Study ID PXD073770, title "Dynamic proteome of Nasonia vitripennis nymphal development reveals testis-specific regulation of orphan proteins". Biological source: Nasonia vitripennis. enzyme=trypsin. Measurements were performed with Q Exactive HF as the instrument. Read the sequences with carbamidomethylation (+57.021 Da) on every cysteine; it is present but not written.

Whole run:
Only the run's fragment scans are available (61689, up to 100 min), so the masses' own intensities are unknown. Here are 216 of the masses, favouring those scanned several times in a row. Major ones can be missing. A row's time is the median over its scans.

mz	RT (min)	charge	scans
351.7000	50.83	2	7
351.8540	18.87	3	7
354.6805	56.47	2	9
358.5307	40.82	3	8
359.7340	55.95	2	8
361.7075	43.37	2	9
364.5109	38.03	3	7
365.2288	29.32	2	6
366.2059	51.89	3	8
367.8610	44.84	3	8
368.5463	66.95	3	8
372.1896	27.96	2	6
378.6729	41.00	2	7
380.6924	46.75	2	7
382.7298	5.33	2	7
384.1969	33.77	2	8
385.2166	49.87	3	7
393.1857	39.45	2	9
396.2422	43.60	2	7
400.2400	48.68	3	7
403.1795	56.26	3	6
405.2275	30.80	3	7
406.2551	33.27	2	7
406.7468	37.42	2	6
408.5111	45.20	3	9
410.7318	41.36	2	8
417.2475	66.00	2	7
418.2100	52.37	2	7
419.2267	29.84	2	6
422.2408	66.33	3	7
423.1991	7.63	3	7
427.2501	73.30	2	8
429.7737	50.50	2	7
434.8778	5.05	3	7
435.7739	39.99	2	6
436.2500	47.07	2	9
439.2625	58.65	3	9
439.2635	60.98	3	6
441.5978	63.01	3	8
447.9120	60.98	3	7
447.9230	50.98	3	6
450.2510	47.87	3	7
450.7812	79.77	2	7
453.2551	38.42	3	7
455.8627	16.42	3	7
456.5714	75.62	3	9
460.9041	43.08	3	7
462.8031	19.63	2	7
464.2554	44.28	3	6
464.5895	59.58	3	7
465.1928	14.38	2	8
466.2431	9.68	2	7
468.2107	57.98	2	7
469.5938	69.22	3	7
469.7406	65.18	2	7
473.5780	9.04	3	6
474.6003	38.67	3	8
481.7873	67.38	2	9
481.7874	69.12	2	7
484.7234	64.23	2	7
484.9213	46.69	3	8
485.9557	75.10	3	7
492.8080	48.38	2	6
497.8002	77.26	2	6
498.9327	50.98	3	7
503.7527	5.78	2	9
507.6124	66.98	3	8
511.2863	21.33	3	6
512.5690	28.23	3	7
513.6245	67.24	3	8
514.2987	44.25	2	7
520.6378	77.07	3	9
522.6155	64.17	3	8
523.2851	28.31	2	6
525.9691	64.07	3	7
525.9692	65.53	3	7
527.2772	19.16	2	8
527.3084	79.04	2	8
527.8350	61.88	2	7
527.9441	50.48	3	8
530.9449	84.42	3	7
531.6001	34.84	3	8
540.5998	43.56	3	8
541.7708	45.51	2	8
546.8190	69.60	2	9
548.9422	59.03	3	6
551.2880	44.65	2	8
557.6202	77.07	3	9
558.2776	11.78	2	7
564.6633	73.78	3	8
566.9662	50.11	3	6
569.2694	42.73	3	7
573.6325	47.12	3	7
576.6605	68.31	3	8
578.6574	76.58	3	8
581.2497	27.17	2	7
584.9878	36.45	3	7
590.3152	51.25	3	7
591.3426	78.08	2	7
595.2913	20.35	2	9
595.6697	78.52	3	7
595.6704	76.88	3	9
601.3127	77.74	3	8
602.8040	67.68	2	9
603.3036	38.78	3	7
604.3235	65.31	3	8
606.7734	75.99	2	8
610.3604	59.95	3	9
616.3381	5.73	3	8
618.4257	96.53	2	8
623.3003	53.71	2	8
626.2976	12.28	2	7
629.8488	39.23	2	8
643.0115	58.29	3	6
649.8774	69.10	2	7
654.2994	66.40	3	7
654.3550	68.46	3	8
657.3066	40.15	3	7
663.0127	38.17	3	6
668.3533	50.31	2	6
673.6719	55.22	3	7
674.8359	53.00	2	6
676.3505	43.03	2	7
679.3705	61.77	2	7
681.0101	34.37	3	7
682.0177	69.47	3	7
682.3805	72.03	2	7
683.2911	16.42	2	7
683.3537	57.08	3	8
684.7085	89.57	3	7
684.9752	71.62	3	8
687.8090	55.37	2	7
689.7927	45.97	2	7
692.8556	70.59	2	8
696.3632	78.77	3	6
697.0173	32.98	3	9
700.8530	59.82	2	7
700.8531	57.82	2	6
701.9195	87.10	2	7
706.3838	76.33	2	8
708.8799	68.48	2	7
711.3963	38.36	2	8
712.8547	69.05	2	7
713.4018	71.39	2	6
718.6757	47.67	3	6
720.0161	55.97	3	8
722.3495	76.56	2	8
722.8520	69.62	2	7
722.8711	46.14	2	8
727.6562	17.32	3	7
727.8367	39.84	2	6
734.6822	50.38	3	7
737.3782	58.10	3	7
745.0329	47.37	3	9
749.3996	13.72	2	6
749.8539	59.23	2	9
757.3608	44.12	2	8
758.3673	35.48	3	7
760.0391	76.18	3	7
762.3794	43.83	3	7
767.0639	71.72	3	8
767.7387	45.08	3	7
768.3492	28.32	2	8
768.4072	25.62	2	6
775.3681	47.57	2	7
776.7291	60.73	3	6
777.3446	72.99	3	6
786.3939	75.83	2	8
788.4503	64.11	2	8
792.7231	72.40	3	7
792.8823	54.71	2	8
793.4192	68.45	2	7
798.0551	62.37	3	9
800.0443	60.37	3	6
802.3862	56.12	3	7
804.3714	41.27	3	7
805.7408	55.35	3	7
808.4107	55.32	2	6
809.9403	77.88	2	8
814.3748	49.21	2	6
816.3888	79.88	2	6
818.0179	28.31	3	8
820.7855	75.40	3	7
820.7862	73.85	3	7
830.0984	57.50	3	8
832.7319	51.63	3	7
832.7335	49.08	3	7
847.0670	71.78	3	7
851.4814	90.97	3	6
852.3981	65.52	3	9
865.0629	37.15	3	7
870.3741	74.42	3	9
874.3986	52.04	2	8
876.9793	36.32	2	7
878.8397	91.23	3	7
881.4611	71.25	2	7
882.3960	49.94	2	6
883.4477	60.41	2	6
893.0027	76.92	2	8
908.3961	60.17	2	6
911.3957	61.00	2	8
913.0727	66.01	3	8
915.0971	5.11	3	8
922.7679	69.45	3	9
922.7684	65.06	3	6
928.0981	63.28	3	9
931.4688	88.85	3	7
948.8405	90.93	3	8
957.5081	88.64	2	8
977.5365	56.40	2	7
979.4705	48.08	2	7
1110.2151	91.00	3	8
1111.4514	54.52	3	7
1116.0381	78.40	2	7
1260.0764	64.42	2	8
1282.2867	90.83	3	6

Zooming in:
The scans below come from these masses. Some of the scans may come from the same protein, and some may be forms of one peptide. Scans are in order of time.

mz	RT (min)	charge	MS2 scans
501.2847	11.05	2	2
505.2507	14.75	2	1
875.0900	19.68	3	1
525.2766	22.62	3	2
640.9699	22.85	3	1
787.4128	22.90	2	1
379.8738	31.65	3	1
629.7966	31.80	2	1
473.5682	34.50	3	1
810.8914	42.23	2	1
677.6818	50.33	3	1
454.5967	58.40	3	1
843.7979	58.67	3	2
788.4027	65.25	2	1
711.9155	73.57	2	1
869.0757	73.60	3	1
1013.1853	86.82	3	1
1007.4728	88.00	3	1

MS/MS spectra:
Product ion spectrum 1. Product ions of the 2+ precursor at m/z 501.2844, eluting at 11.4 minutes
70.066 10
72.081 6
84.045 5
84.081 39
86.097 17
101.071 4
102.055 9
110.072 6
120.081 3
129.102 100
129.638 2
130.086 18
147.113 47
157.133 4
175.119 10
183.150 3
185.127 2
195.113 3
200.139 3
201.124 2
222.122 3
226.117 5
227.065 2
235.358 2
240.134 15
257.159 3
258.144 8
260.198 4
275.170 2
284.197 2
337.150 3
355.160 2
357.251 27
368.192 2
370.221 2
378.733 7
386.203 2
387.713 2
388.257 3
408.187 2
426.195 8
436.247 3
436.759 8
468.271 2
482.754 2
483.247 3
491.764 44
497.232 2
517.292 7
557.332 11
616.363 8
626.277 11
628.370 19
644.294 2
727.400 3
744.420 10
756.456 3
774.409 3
Fragment matches: 147.113 y1 +K, 275.170 y2 +Q, 388.257 y3 +L, 517.292 y4 +E, 616.363 y5 +V, 744.420 y6 +Q, 436.759 y7(2+) +K, 258.144 b2 +EK, 386.203 b3 +Q, 727.400 b6 +VEL, 129.102 y1-H2O, 130.086 y1-NH3, 257.159 y2-H2O, 240.134 b2-H2O, 368.192 b3-H2O, 102.055 a1, 72.081 Imm-V, 84.045 Imm-E-H2O, 84.081 Imm-K-NH3, 86.097 Imm-L/I, 101.071 Imm-Q
Candidate peptides:
- EKQVELQK	0.99

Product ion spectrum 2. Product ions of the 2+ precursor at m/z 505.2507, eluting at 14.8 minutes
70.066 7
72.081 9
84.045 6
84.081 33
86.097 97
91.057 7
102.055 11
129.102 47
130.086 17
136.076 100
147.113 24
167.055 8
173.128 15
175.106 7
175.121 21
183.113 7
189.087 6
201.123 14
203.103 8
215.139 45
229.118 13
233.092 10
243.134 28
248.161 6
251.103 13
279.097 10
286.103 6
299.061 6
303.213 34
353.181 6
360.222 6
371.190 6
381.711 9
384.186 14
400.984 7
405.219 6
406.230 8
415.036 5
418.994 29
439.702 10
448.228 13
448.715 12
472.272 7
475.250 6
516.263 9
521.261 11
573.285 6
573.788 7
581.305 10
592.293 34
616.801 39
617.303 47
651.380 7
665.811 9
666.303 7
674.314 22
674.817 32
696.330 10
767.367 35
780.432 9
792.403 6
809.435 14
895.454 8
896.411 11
Fragment matches: 175.121 y1 +R, 303.213 y2 +K, 581.305 y4 +YD, 696.330 y5 +D, 767.367 y6 +A, 384.186 y6(2+), 896.411 y7 +E, 243.134 b2 +LE, 439.702 y7-H2O(2+), 215.139 a2, 84.045 Imm-E-H2O, 84.081 Imm-K-NH3, 86.097 Imm-L/I, 102.055 Imm-E, 136.076 Imm-Y
Candidate peptides:
- LEADYDKR	0.99

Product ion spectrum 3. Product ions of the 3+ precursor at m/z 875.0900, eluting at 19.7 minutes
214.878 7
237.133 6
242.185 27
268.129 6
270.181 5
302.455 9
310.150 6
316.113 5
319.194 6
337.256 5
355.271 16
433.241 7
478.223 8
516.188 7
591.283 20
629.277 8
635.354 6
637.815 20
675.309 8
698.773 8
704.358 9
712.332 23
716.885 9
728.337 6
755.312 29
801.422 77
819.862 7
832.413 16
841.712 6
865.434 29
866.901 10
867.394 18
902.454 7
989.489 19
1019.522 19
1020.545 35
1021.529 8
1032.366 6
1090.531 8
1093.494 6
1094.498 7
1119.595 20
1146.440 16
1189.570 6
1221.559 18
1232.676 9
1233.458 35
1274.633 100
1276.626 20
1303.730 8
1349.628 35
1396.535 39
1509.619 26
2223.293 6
Fragment matches: 591.283 y6, 801.422 y8 +PI, 902.454 y9 +T, 989.489 y10 +S, 1090.531 y11 +T, 1274.633 y13 +PS, 637.815 y13(2+), 704.358 b8, 832.413 b9 +Q, 1093.494 b12 +SSS, 1221.559 b13 +Q, 1349.628 b14 +Q, 675.309 b14(2+), 1094.498 b12 13C
Candidate peptides:
- KAASSTSAQSSSQQPSTSTPIGGNTSR	0.90
Probable co-eluting peptide: EADEALVAEDKKETAK, 2+, precursor 873.94. Ions: 316.113 b3, 319.194 y3, 516.188 b5, 728.337 b7, 1019.522 y9

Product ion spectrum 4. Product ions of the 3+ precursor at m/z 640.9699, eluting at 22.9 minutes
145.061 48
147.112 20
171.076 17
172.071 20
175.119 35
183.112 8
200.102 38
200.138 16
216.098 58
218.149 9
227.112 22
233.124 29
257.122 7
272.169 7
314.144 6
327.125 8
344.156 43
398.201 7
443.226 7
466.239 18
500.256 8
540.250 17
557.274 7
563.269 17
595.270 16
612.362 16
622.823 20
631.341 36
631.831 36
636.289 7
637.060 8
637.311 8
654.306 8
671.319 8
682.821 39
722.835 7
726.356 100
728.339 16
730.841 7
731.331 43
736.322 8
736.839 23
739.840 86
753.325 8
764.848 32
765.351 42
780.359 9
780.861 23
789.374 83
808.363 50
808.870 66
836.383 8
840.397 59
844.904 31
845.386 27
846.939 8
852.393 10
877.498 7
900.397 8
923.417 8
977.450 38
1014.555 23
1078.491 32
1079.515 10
Fragment matches: 175.119 y1 +R, 466.239 y3 +YQ, 726.356 y5 +PY, 840.397 y6 +N, 977.450 y7 +H, 654.306 y10(2+) +TQT, 682.821 y11(2+) +G, 739.840 y12(2+) +N, 789.374 y13(2+) +V, 145.061 b2 +SG, 216.098 b3 +A, 344.156 b4 +Q, 443.226 b5 +V, 557.274 b6 +N, 728.339 b14(2+), 595.270 y9-NH3(2+), 730.841 y12-H2O(2+), 731.331 y12-NH3(2+), 780.861 y13-NH3(2+), 327.125 b4-NH3, 172.071 int(NG), 200.102 int(AQ), 257.122 int(GAQ)
Candidate peptides:
- SGAQVNGTQTHNPYYQR	0.99

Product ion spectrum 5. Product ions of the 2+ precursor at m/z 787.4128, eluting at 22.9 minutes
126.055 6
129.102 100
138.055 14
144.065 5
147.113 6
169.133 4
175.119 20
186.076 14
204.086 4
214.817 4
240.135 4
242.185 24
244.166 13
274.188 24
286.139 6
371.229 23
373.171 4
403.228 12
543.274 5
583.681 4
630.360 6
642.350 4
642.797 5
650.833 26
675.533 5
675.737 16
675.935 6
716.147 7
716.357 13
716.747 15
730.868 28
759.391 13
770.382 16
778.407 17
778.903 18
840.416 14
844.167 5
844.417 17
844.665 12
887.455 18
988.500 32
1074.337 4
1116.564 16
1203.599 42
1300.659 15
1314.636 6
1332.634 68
Fragment matches: 175.119 y1 +R, 274.188 y2 +V, 403.228 y3 +E, 630.360 y5 +NI, 759.391 y6 +E, 887.455 y7 +Q, 988.500 y8 +T, 1116.564 y9 +Q, 1203.599 y10 +S, 1332.634 y11 +E, 730.868 y12(2+) +K, 242.185 b2 +LK, 371.229 b3 +E, 1300.659 b11, 650.833 b11(2+), 1314.636 y11-H2O, 778.407 precursor-H2O(2+), 778.903 precursor-NH3(2+)
Candidate peptides:
- LKESQTQENIEVR	0.99

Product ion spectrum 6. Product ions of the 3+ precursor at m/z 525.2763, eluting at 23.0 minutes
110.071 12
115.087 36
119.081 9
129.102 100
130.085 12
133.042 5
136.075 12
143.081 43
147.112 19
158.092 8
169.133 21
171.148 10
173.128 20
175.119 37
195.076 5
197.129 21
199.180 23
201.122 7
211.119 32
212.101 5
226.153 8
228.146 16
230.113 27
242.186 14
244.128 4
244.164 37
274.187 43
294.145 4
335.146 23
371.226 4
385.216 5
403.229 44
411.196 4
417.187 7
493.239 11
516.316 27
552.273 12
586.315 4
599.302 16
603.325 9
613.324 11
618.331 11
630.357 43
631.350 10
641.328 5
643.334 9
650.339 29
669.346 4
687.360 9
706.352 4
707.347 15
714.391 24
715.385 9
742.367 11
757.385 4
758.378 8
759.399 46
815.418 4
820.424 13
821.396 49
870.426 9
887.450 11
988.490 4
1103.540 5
The same neutral mass as scan 5, in a different charge state and at about the same time. Recurring here: scan 5's b3, y1, y2, y3, y5, y6, y7 and y8.
Fragment matches: 175.119 y1 +R, 274.187 y2 +V, 403.229 y3 +E, 516.316 y4 +I, 630.357 y5 +N, 759.399 y6 +E, 887.450 y7 +Q, 988.490 y8 +T, 242.186 b2 +LK, 371.226 b3 +E, 586.315 b5 +SQ, 687.360 b6 +T, 815.418 b7 +Q, 158.092 y1-NH3, 385.216 y3-H2O, 613.324 y5-NH3, 742.367 y6-NH3, 870.426 y7-NH3, 669.346 b6-H2O
Candidate peptides:
- LKESQTQENIEVR	0.99

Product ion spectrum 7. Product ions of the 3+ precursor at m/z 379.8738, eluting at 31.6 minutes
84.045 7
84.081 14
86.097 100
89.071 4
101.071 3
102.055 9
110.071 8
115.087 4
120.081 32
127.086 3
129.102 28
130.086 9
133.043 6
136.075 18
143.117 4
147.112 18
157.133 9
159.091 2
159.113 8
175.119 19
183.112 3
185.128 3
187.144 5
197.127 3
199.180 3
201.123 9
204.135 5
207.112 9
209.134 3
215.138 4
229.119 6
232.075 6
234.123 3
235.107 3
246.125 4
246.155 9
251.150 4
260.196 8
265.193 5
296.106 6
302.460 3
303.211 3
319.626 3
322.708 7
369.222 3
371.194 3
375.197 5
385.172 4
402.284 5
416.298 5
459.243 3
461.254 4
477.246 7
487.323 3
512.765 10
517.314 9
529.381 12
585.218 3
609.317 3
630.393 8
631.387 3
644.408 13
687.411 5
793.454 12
Fragment matches: 175.119 y1 +R, 402.284 y3 +KV, 517.314 y4 +D, 630.393 y5 +I, 793.454 y6 +Y, 477.246 y7(2+) +C, 512.765 y8(2+) +A, 185.128 b2 +LA, 157.133 a2, 84.081 Imm-K-NH3, 86.097 Imm-L/I, 133.043 Imm-C(cam), 136.075 Imm-Y
Candidate peptides:
- LACYIDKVR	0.99

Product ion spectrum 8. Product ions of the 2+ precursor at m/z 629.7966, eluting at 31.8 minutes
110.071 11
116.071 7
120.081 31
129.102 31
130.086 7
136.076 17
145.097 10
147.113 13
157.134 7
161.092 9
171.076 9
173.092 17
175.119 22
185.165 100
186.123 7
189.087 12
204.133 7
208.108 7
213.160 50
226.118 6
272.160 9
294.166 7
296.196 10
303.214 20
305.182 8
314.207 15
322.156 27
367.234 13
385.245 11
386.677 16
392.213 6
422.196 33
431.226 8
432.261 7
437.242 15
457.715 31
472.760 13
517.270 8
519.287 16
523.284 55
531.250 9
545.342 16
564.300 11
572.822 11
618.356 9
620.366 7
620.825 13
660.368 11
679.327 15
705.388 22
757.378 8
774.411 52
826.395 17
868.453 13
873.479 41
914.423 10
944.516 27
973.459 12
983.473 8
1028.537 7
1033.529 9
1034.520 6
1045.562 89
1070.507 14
Fragment matches: 175.119 y1 +R, 432.261 y4 +VSA, 519.287 y5 +S, 618.356 y6 +V, 705.388 y7 +S, 868.453 y8 +Y, 983.473 y9 +D, 1070.507 y10 +S, 189.087 b2 +ST, 171.076 b2-H2O, 161.092 a2, 136.076 Imm-Y
Candidate peptides:
- STSDYSVSVSAR	0.90
Probable co-eluting peptide: LVTAVNDIEKR, 2+, precursor 629.36. Ions: 213.160 b2, 303.214 y2, 314.207 b3, 385.245 b4, 545.342 y4, 660.368 y5, 774.411 y6, 873.479 y7, 944.516 y8, 1045.562 y9

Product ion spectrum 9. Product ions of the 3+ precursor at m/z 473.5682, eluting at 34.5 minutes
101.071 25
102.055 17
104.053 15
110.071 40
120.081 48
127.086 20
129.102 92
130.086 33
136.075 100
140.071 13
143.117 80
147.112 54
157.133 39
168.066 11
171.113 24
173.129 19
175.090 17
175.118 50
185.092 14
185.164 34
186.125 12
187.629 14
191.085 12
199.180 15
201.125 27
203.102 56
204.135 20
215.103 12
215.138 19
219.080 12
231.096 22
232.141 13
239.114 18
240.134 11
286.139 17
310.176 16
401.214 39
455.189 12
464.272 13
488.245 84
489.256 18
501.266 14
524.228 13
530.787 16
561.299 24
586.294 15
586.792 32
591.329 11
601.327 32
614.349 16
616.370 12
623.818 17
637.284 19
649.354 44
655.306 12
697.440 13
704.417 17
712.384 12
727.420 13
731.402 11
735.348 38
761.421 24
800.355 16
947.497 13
Fragment matches: 175.118 y1 +R, 401.214 y3 +PE, 488.245 y4 +S, 601.327 y5 +I, 239.114 b2 +TH, 455.189 b4 +DT, 655.306 b6 +IS, 947.497 y8-NH3, 637.284 b6-H2O, 800.355 b7-H2O, 102.055 Imm-E, 110.071 Imm-H, 136.075 Imm-Y
Candidate peptides:
- THDTISYISPER	0.99

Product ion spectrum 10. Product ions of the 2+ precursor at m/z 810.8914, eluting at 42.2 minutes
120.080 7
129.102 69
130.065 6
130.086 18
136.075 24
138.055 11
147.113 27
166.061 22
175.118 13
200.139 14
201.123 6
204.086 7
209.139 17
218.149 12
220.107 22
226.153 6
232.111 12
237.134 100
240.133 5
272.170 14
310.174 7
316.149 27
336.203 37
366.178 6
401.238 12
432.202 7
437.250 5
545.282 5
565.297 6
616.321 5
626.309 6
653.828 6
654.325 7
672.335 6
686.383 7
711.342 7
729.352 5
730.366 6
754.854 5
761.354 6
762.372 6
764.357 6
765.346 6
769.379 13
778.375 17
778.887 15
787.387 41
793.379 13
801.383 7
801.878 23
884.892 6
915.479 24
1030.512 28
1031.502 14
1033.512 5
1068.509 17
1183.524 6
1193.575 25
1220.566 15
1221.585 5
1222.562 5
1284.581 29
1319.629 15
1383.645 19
Fragment matches: nothing assigned
Candidate peptides: none found
Several fragments fit a peptide of similar m/z: LSDLYDKGNALCPR, 2+, precursor 811.40. Ions: 175.118 y1, 201.123 b2, 272.170 y2, 316.149 b3, 432.202 y3, 616.321 y5, 730.366 y6, 787.387 y7, 915.479 y8, 1030.512 y9, 1193.575 y10

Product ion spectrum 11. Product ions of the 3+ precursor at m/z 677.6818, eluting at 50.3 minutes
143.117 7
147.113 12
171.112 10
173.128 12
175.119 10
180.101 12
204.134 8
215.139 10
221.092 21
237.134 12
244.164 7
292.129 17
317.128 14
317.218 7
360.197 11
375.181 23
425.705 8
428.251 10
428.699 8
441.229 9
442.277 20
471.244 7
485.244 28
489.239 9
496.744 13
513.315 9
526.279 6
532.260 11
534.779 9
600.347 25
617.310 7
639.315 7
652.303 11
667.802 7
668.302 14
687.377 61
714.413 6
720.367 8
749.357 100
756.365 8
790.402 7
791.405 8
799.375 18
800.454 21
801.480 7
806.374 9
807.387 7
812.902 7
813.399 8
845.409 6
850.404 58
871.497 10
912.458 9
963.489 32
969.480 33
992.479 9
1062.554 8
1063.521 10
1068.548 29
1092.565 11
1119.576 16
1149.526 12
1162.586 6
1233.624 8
Fragment matches: 175.119 y1 +R, 360.197 y3 +GQ, 489.239 y4 +E, 652.303 y5 +Y, 749.357 y6 +P, 375.181 y6(2+), 850.404 y7 +T, 425.705 y7(2+), 963.489 y8 +I, 1062.554 y9 +V, 1119.576 y10 +G, 317.128 b3 +CGV, 799.375 b7, 912.458 b8 +I, 969.480 b9 +G, 485.244 b9(2+), 1068.548 b10 +V, 534.779 b10(2+), 215.139 int(IT)
Candidate peptides:
- CGVKPEQIGVITPYEGQR	0.99
Probable co-eluting peptide: VAPDAHVTVSGQALSSAPLGR, 3+, precursor 678.37. Ions: 171.112 b2, 442.277 y4, 513.315 y5, 600.347 y6, 687.377 y7, 791.405 b8, 871.497 y9, 1162.586 b12, 1233.624 b13

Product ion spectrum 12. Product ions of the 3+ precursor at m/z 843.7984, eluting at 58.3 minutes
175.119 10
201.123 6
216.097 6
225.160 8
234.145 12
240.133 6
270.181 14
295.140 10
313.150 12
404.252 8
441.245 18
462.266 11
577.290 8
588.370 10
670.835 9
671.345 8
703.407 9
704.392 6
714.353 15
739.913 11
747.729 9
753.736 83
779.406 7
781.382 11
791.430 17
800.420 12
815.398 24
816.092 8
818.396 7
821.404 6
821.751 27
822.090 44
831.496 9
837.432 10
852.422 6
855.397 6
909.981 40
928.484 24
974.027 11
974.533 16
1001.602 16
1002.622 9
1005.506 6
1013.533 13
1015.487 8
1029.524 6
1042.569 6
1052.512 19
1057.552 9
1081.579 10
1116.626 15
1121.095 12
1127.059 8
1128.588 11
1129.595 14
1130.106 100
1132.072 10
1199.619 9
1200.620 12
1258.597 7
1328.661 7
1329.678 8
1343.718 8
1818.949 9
Fragment matches: nothing assigned
Candidate peptides: unassigned
Several fragments fit a peptide of similar m/z: GVIPSQKPQDAYKDGLKDLAGLSK, 3+, precursor 843.46. Ions: 234.145 y2, 270.181 b3, 404.252 y4, 588.370 y6, 831.496 y8, 1001.602 y10, 1116.626 y11, 1818.949 y17

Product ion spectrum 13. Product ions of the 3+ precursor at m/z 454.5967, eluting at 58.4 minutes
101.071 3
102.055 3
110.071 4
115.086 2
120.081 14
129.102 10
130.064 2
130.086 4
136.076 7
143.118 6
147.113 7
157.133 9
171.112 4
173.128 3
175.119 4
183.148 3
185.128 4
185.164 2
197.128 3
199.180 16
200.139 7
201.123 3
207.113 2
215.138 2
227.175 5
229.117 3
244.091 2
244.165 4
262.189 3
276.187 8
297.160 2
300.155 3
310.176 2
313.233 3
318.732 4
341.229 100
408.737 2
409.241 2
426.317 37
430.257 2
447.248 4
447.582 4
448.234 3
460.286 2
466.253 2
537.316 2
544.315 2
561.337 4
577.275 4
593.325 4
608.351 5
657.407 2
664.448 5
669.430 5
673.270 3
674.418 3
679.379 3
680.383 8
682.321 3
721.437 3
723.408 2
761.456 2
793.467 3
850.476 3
Fragment matches: 147.113 y1 +K, 537.316 y4 +AYR, 608.351 y5 +A, 721.437 y6 +I, 850.476 y7 +E, 171.112 b2 +VA, 129.102 y1-H2O, 130.086 y1-NH3, 143.118 a2, 102.055 Imm-E, 136.076 Imm-Y
Candidate peptides:
- VALDLEIAAYRK	0.90

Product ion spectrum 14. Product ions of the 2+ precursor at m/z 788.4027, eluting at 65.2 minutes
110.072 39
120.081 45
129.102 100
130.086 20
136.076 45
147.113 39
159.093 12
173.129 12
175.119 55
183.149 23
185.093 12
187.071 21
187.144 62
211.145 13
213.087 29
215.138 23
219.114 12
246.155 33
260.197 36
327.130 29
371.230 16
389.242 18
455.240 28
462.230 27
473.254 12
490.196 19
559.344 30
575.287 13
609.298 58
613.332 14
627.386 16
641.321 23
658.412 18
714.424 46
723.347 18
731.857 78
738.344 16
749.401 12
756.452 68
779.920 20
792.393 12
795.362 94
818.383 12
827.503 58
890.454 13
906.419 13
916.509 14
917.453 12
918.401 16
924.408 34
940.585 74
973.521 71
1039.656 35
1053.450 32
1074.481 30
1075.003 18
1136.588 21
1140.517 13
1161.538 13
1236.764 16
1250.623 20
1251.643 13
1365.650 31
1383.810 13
Fragment matches: 147.113 y1 +K, 260.197 y2 +L, 389.242 y3 +E, 559.344 y5 +GI, 658.412 y6 +V, 916.509 y8 +EE, 973.521 y9 +G, 1136.588 y10 +Y, 1250.623 y11 +N, 1365.650 y12 +D, 731.857 y13(2+) +P, 211.145 b2 +IP, 918.401 b8, 1074.481 b10 +VG, 129.102 y1-H2O, 130.086 y1-NH3, 371.230 y3-H2O, 723.347 y13-NH3(2+), 183.149 a2, 327.130 int(PDN), 490.196 int(PDNY), 136.076 Imm-Y
Candidate peptides:
- IPDNYGEEVGIELK	0.99
Probable co-eluting peptide: KFNM(ox)VIISPILER, 2+, precursor 788.45. Ions: 175.119 y1, 627.386 y5, 749.401 b6, 827.503 y7, 940.585 y8, 1039.656 y9

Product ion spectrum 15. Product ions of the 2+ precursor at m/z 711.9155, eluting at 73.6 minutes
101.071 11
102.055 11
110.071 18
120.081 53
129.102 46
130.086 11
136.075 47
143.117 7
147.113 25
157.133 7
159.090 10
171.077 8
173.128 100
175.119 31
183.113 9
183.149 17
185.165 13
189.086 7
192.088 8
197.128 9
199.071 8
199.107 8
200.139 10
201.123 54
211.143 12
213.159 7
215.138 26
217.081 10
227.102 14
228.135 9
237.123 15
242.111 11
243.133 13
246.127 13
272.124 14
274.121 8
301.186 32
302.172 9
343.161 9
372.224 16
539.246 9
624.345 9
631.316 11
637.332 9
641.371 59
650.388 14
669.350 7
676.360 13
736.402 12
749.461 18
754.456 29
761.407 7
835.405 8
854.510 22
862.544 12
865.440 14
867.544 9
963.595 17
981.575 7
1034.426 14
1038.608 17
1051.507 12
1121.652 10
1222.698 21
Fragment matches: 147.113 y1 +K, 650.388 y5, 749.461 y6 +V, 862.544 y7 +I, 963.595 y8 +T, 1121.652 y10 +SA, 1222.698 y11 +T, 201.123 b2 +TV, 302.172 b3 +T, 129.102 y1-H2O, 130.086 y1-NH3, 183.113 b2-H2O, 173.128 a2, 101.071 Imm-Q, 136.075 Imm-Y
Candidate peptides:
- TVTSATIVYQLVK	0.99

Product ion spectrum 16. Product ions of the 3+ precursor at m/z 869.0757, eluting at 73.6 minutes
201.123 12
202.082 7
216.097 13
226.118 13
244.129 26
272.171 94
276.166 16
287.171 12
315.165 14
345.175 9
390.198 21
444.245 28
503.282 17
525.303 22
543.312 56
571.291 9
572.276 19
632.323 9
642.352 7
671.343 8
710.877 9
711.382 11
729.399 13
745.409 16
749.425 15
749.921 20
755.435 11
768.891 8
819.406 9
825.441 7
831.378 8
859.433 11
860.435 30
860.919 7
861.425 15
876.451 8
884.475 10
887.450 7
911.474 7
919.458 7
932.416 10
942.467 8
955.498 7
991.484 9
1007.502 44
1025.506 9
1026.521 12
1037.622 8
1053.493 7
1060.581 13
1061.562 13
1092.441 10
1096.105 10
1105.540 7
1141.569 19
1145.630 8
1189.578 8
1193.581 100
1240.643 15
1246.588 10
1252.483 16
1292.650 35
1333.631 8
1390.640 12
Fragment matches: 272.171 y2 +PR, 572.276 y6, 671.343 y7 +V, 831.378 y8 +C, 932.416 y9 +T, 1092.441 y10 +C, 1252.483 y11 +C, 642.352 b6, 755.435 b7 +L, 884.475 b8 +E, 955.498 b9 +A, 1141.569 b11 +AD, 571.291 b11(2+), 1240.643 b12 +V, 244.129 a3
Candidate peptides:
- AAEKELLEAADVICCTCVGAGDPR	0.99
Probable co-eluting peptide: VTDKVWFDIEIGGEK, 2+, precursor 868.45. Ions: 201.123 b2, 390.198 y4, 444.245 b4, 503.282 y5, 543.312 b5, 632.323 y6, 745.409 y7, 860.435 y8, 991.484 b8, 1007.502 y9, 1193.581 y10, 1292.650 y11

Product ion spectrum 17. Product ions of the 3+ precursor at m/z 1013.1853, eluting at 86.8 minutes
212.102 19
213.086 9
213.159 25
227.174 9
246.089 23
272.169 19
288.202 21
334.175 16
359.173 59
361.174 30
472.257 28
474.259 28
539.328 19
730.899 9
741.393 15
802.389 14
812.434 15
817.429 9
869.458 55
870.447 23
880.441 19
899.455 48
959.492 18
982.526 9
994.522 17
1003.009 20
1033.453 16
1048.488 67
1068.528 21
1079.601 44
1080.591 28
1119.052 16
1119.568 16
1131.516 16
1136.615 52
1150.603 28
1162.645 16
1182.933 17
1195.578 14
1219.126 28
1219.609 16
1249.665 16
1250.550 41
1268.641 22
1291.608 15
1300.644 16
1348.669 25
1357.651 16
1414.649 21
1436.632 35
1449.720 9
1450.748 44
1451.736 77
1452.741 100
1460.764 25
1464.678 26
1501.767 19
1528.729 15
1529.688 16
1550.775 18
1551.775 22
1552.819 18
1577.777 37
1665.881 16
Fragment matches: 272.169 y2 +PR, 741.393 y7, 812.434 y8 +A, 869.458 y9 +G, 1079.601 y11 +PI, 1136.615 y12 +G, 730.899 y15(2+) +PNL, 334.175 b3 +GYI, 1464.678 b12, 1577.777 b13 +L
Candidate peptides:
- GYILEVFDNHFELPNLGPIGANGLANPR	0.90

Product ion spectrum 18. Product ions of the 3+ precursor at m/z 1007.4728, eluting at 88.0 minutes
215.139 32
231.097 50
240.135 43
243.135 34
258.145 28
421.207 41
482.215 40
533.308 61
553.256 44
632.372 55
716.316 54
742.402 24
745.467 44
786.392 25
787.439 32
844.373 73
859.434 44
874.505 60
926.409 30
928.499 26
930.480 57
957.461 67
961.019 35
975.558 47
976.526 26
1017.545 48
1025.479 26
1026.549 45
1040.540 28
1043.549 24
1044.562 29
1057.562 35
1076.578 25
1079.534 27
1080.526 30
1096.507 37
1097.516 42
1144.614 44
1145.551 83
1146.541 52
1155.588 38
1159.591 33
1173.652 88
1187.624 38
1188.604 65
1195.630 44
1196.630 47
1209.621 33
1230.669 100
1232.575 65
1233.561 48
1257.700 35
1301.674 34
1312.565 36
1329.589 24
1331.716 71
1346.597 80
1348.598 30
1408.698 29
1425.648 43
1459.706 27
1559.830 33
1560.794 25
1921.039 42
Fragment matches: nothing assigned
Candidate peptides: unassigned

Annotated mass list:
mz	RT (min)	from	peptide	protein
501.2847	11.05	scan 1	EKQVELQK	V-type proton ATPase subunit E (A0A7M7GG68)
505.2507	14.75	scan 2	LEADYDKR	DNA helicase (A0A7M7GE33)
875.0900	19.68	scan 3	KAASSTSAQSSSQQPSTSTPIGGNTSR	Lamin Dm0 (A0A7M7GAW3)
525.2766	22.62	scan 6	LKESQTQENIEVR	DNA helicase (A0A7M7GE33)
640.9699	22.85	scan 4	SGAQVNGTQTHNPYYQR	DNA helicase (A0A7M7GE33)
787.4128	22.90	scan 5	LKESQTQENIEVR	DNA helicase (A0A7M7GE33)
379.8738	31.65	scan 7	LACYIDKVR	Lamin Dm0 (A0A7M7GAW3)
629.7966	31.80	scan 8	STSDYSVSVSAR	Lamin Dm0 (A0A7M7GAW3)
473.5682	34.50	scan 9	THDTISYISPER	DNA helicase (A0A7M7GE33)
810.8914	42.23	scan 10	not assigned	-
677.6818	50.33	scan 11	CGVKPEQIGVITPYEGQR	DNA helicase (A0A7M7GE33)
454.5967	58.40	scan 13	VALDLEIAAYRK	Lamin Dm0 (A0A7M7GAW3)
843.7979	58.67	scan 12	not assigned	-
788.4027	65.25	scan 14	IPDNYGEEVGIELK	DNA helicase (A0A7M7GE33)
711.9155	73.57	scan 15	TVTSATIVYQLVK	DNA helicase (A0A7M7GE33)
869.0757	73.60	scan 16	AAEKELLEAADVICCTCVGAGDPR	DNA helicase (A0A7M7GE33)
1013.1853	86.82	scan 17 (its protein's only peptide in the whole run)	GYILEVFDNHFELPNLGPIGANGLANPR	Homogentisate 1,2-dioxygenase (A0A7M7G5U3) (rests on one peptide)
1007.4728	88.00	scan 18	not assigned	-

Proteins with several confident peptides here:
- Scans 2, 4, 5, 6, 9, 11, 14, 15 and 16: 8 peptides of DNA helicase (A0A7M7GE33). These scans cover residues 297-317, 368-381, 484-496, 586-609, 768-785, 935-951 and 961-972 of its 1127 residues.
- Scans 3, 7, 8 and 13: 4 peptides of Lamin Dm0 (100122279, A0A7M7GAW3). These scans cover residues 8-34, 62-70, 387-398 and 449-460 of its 603 residues.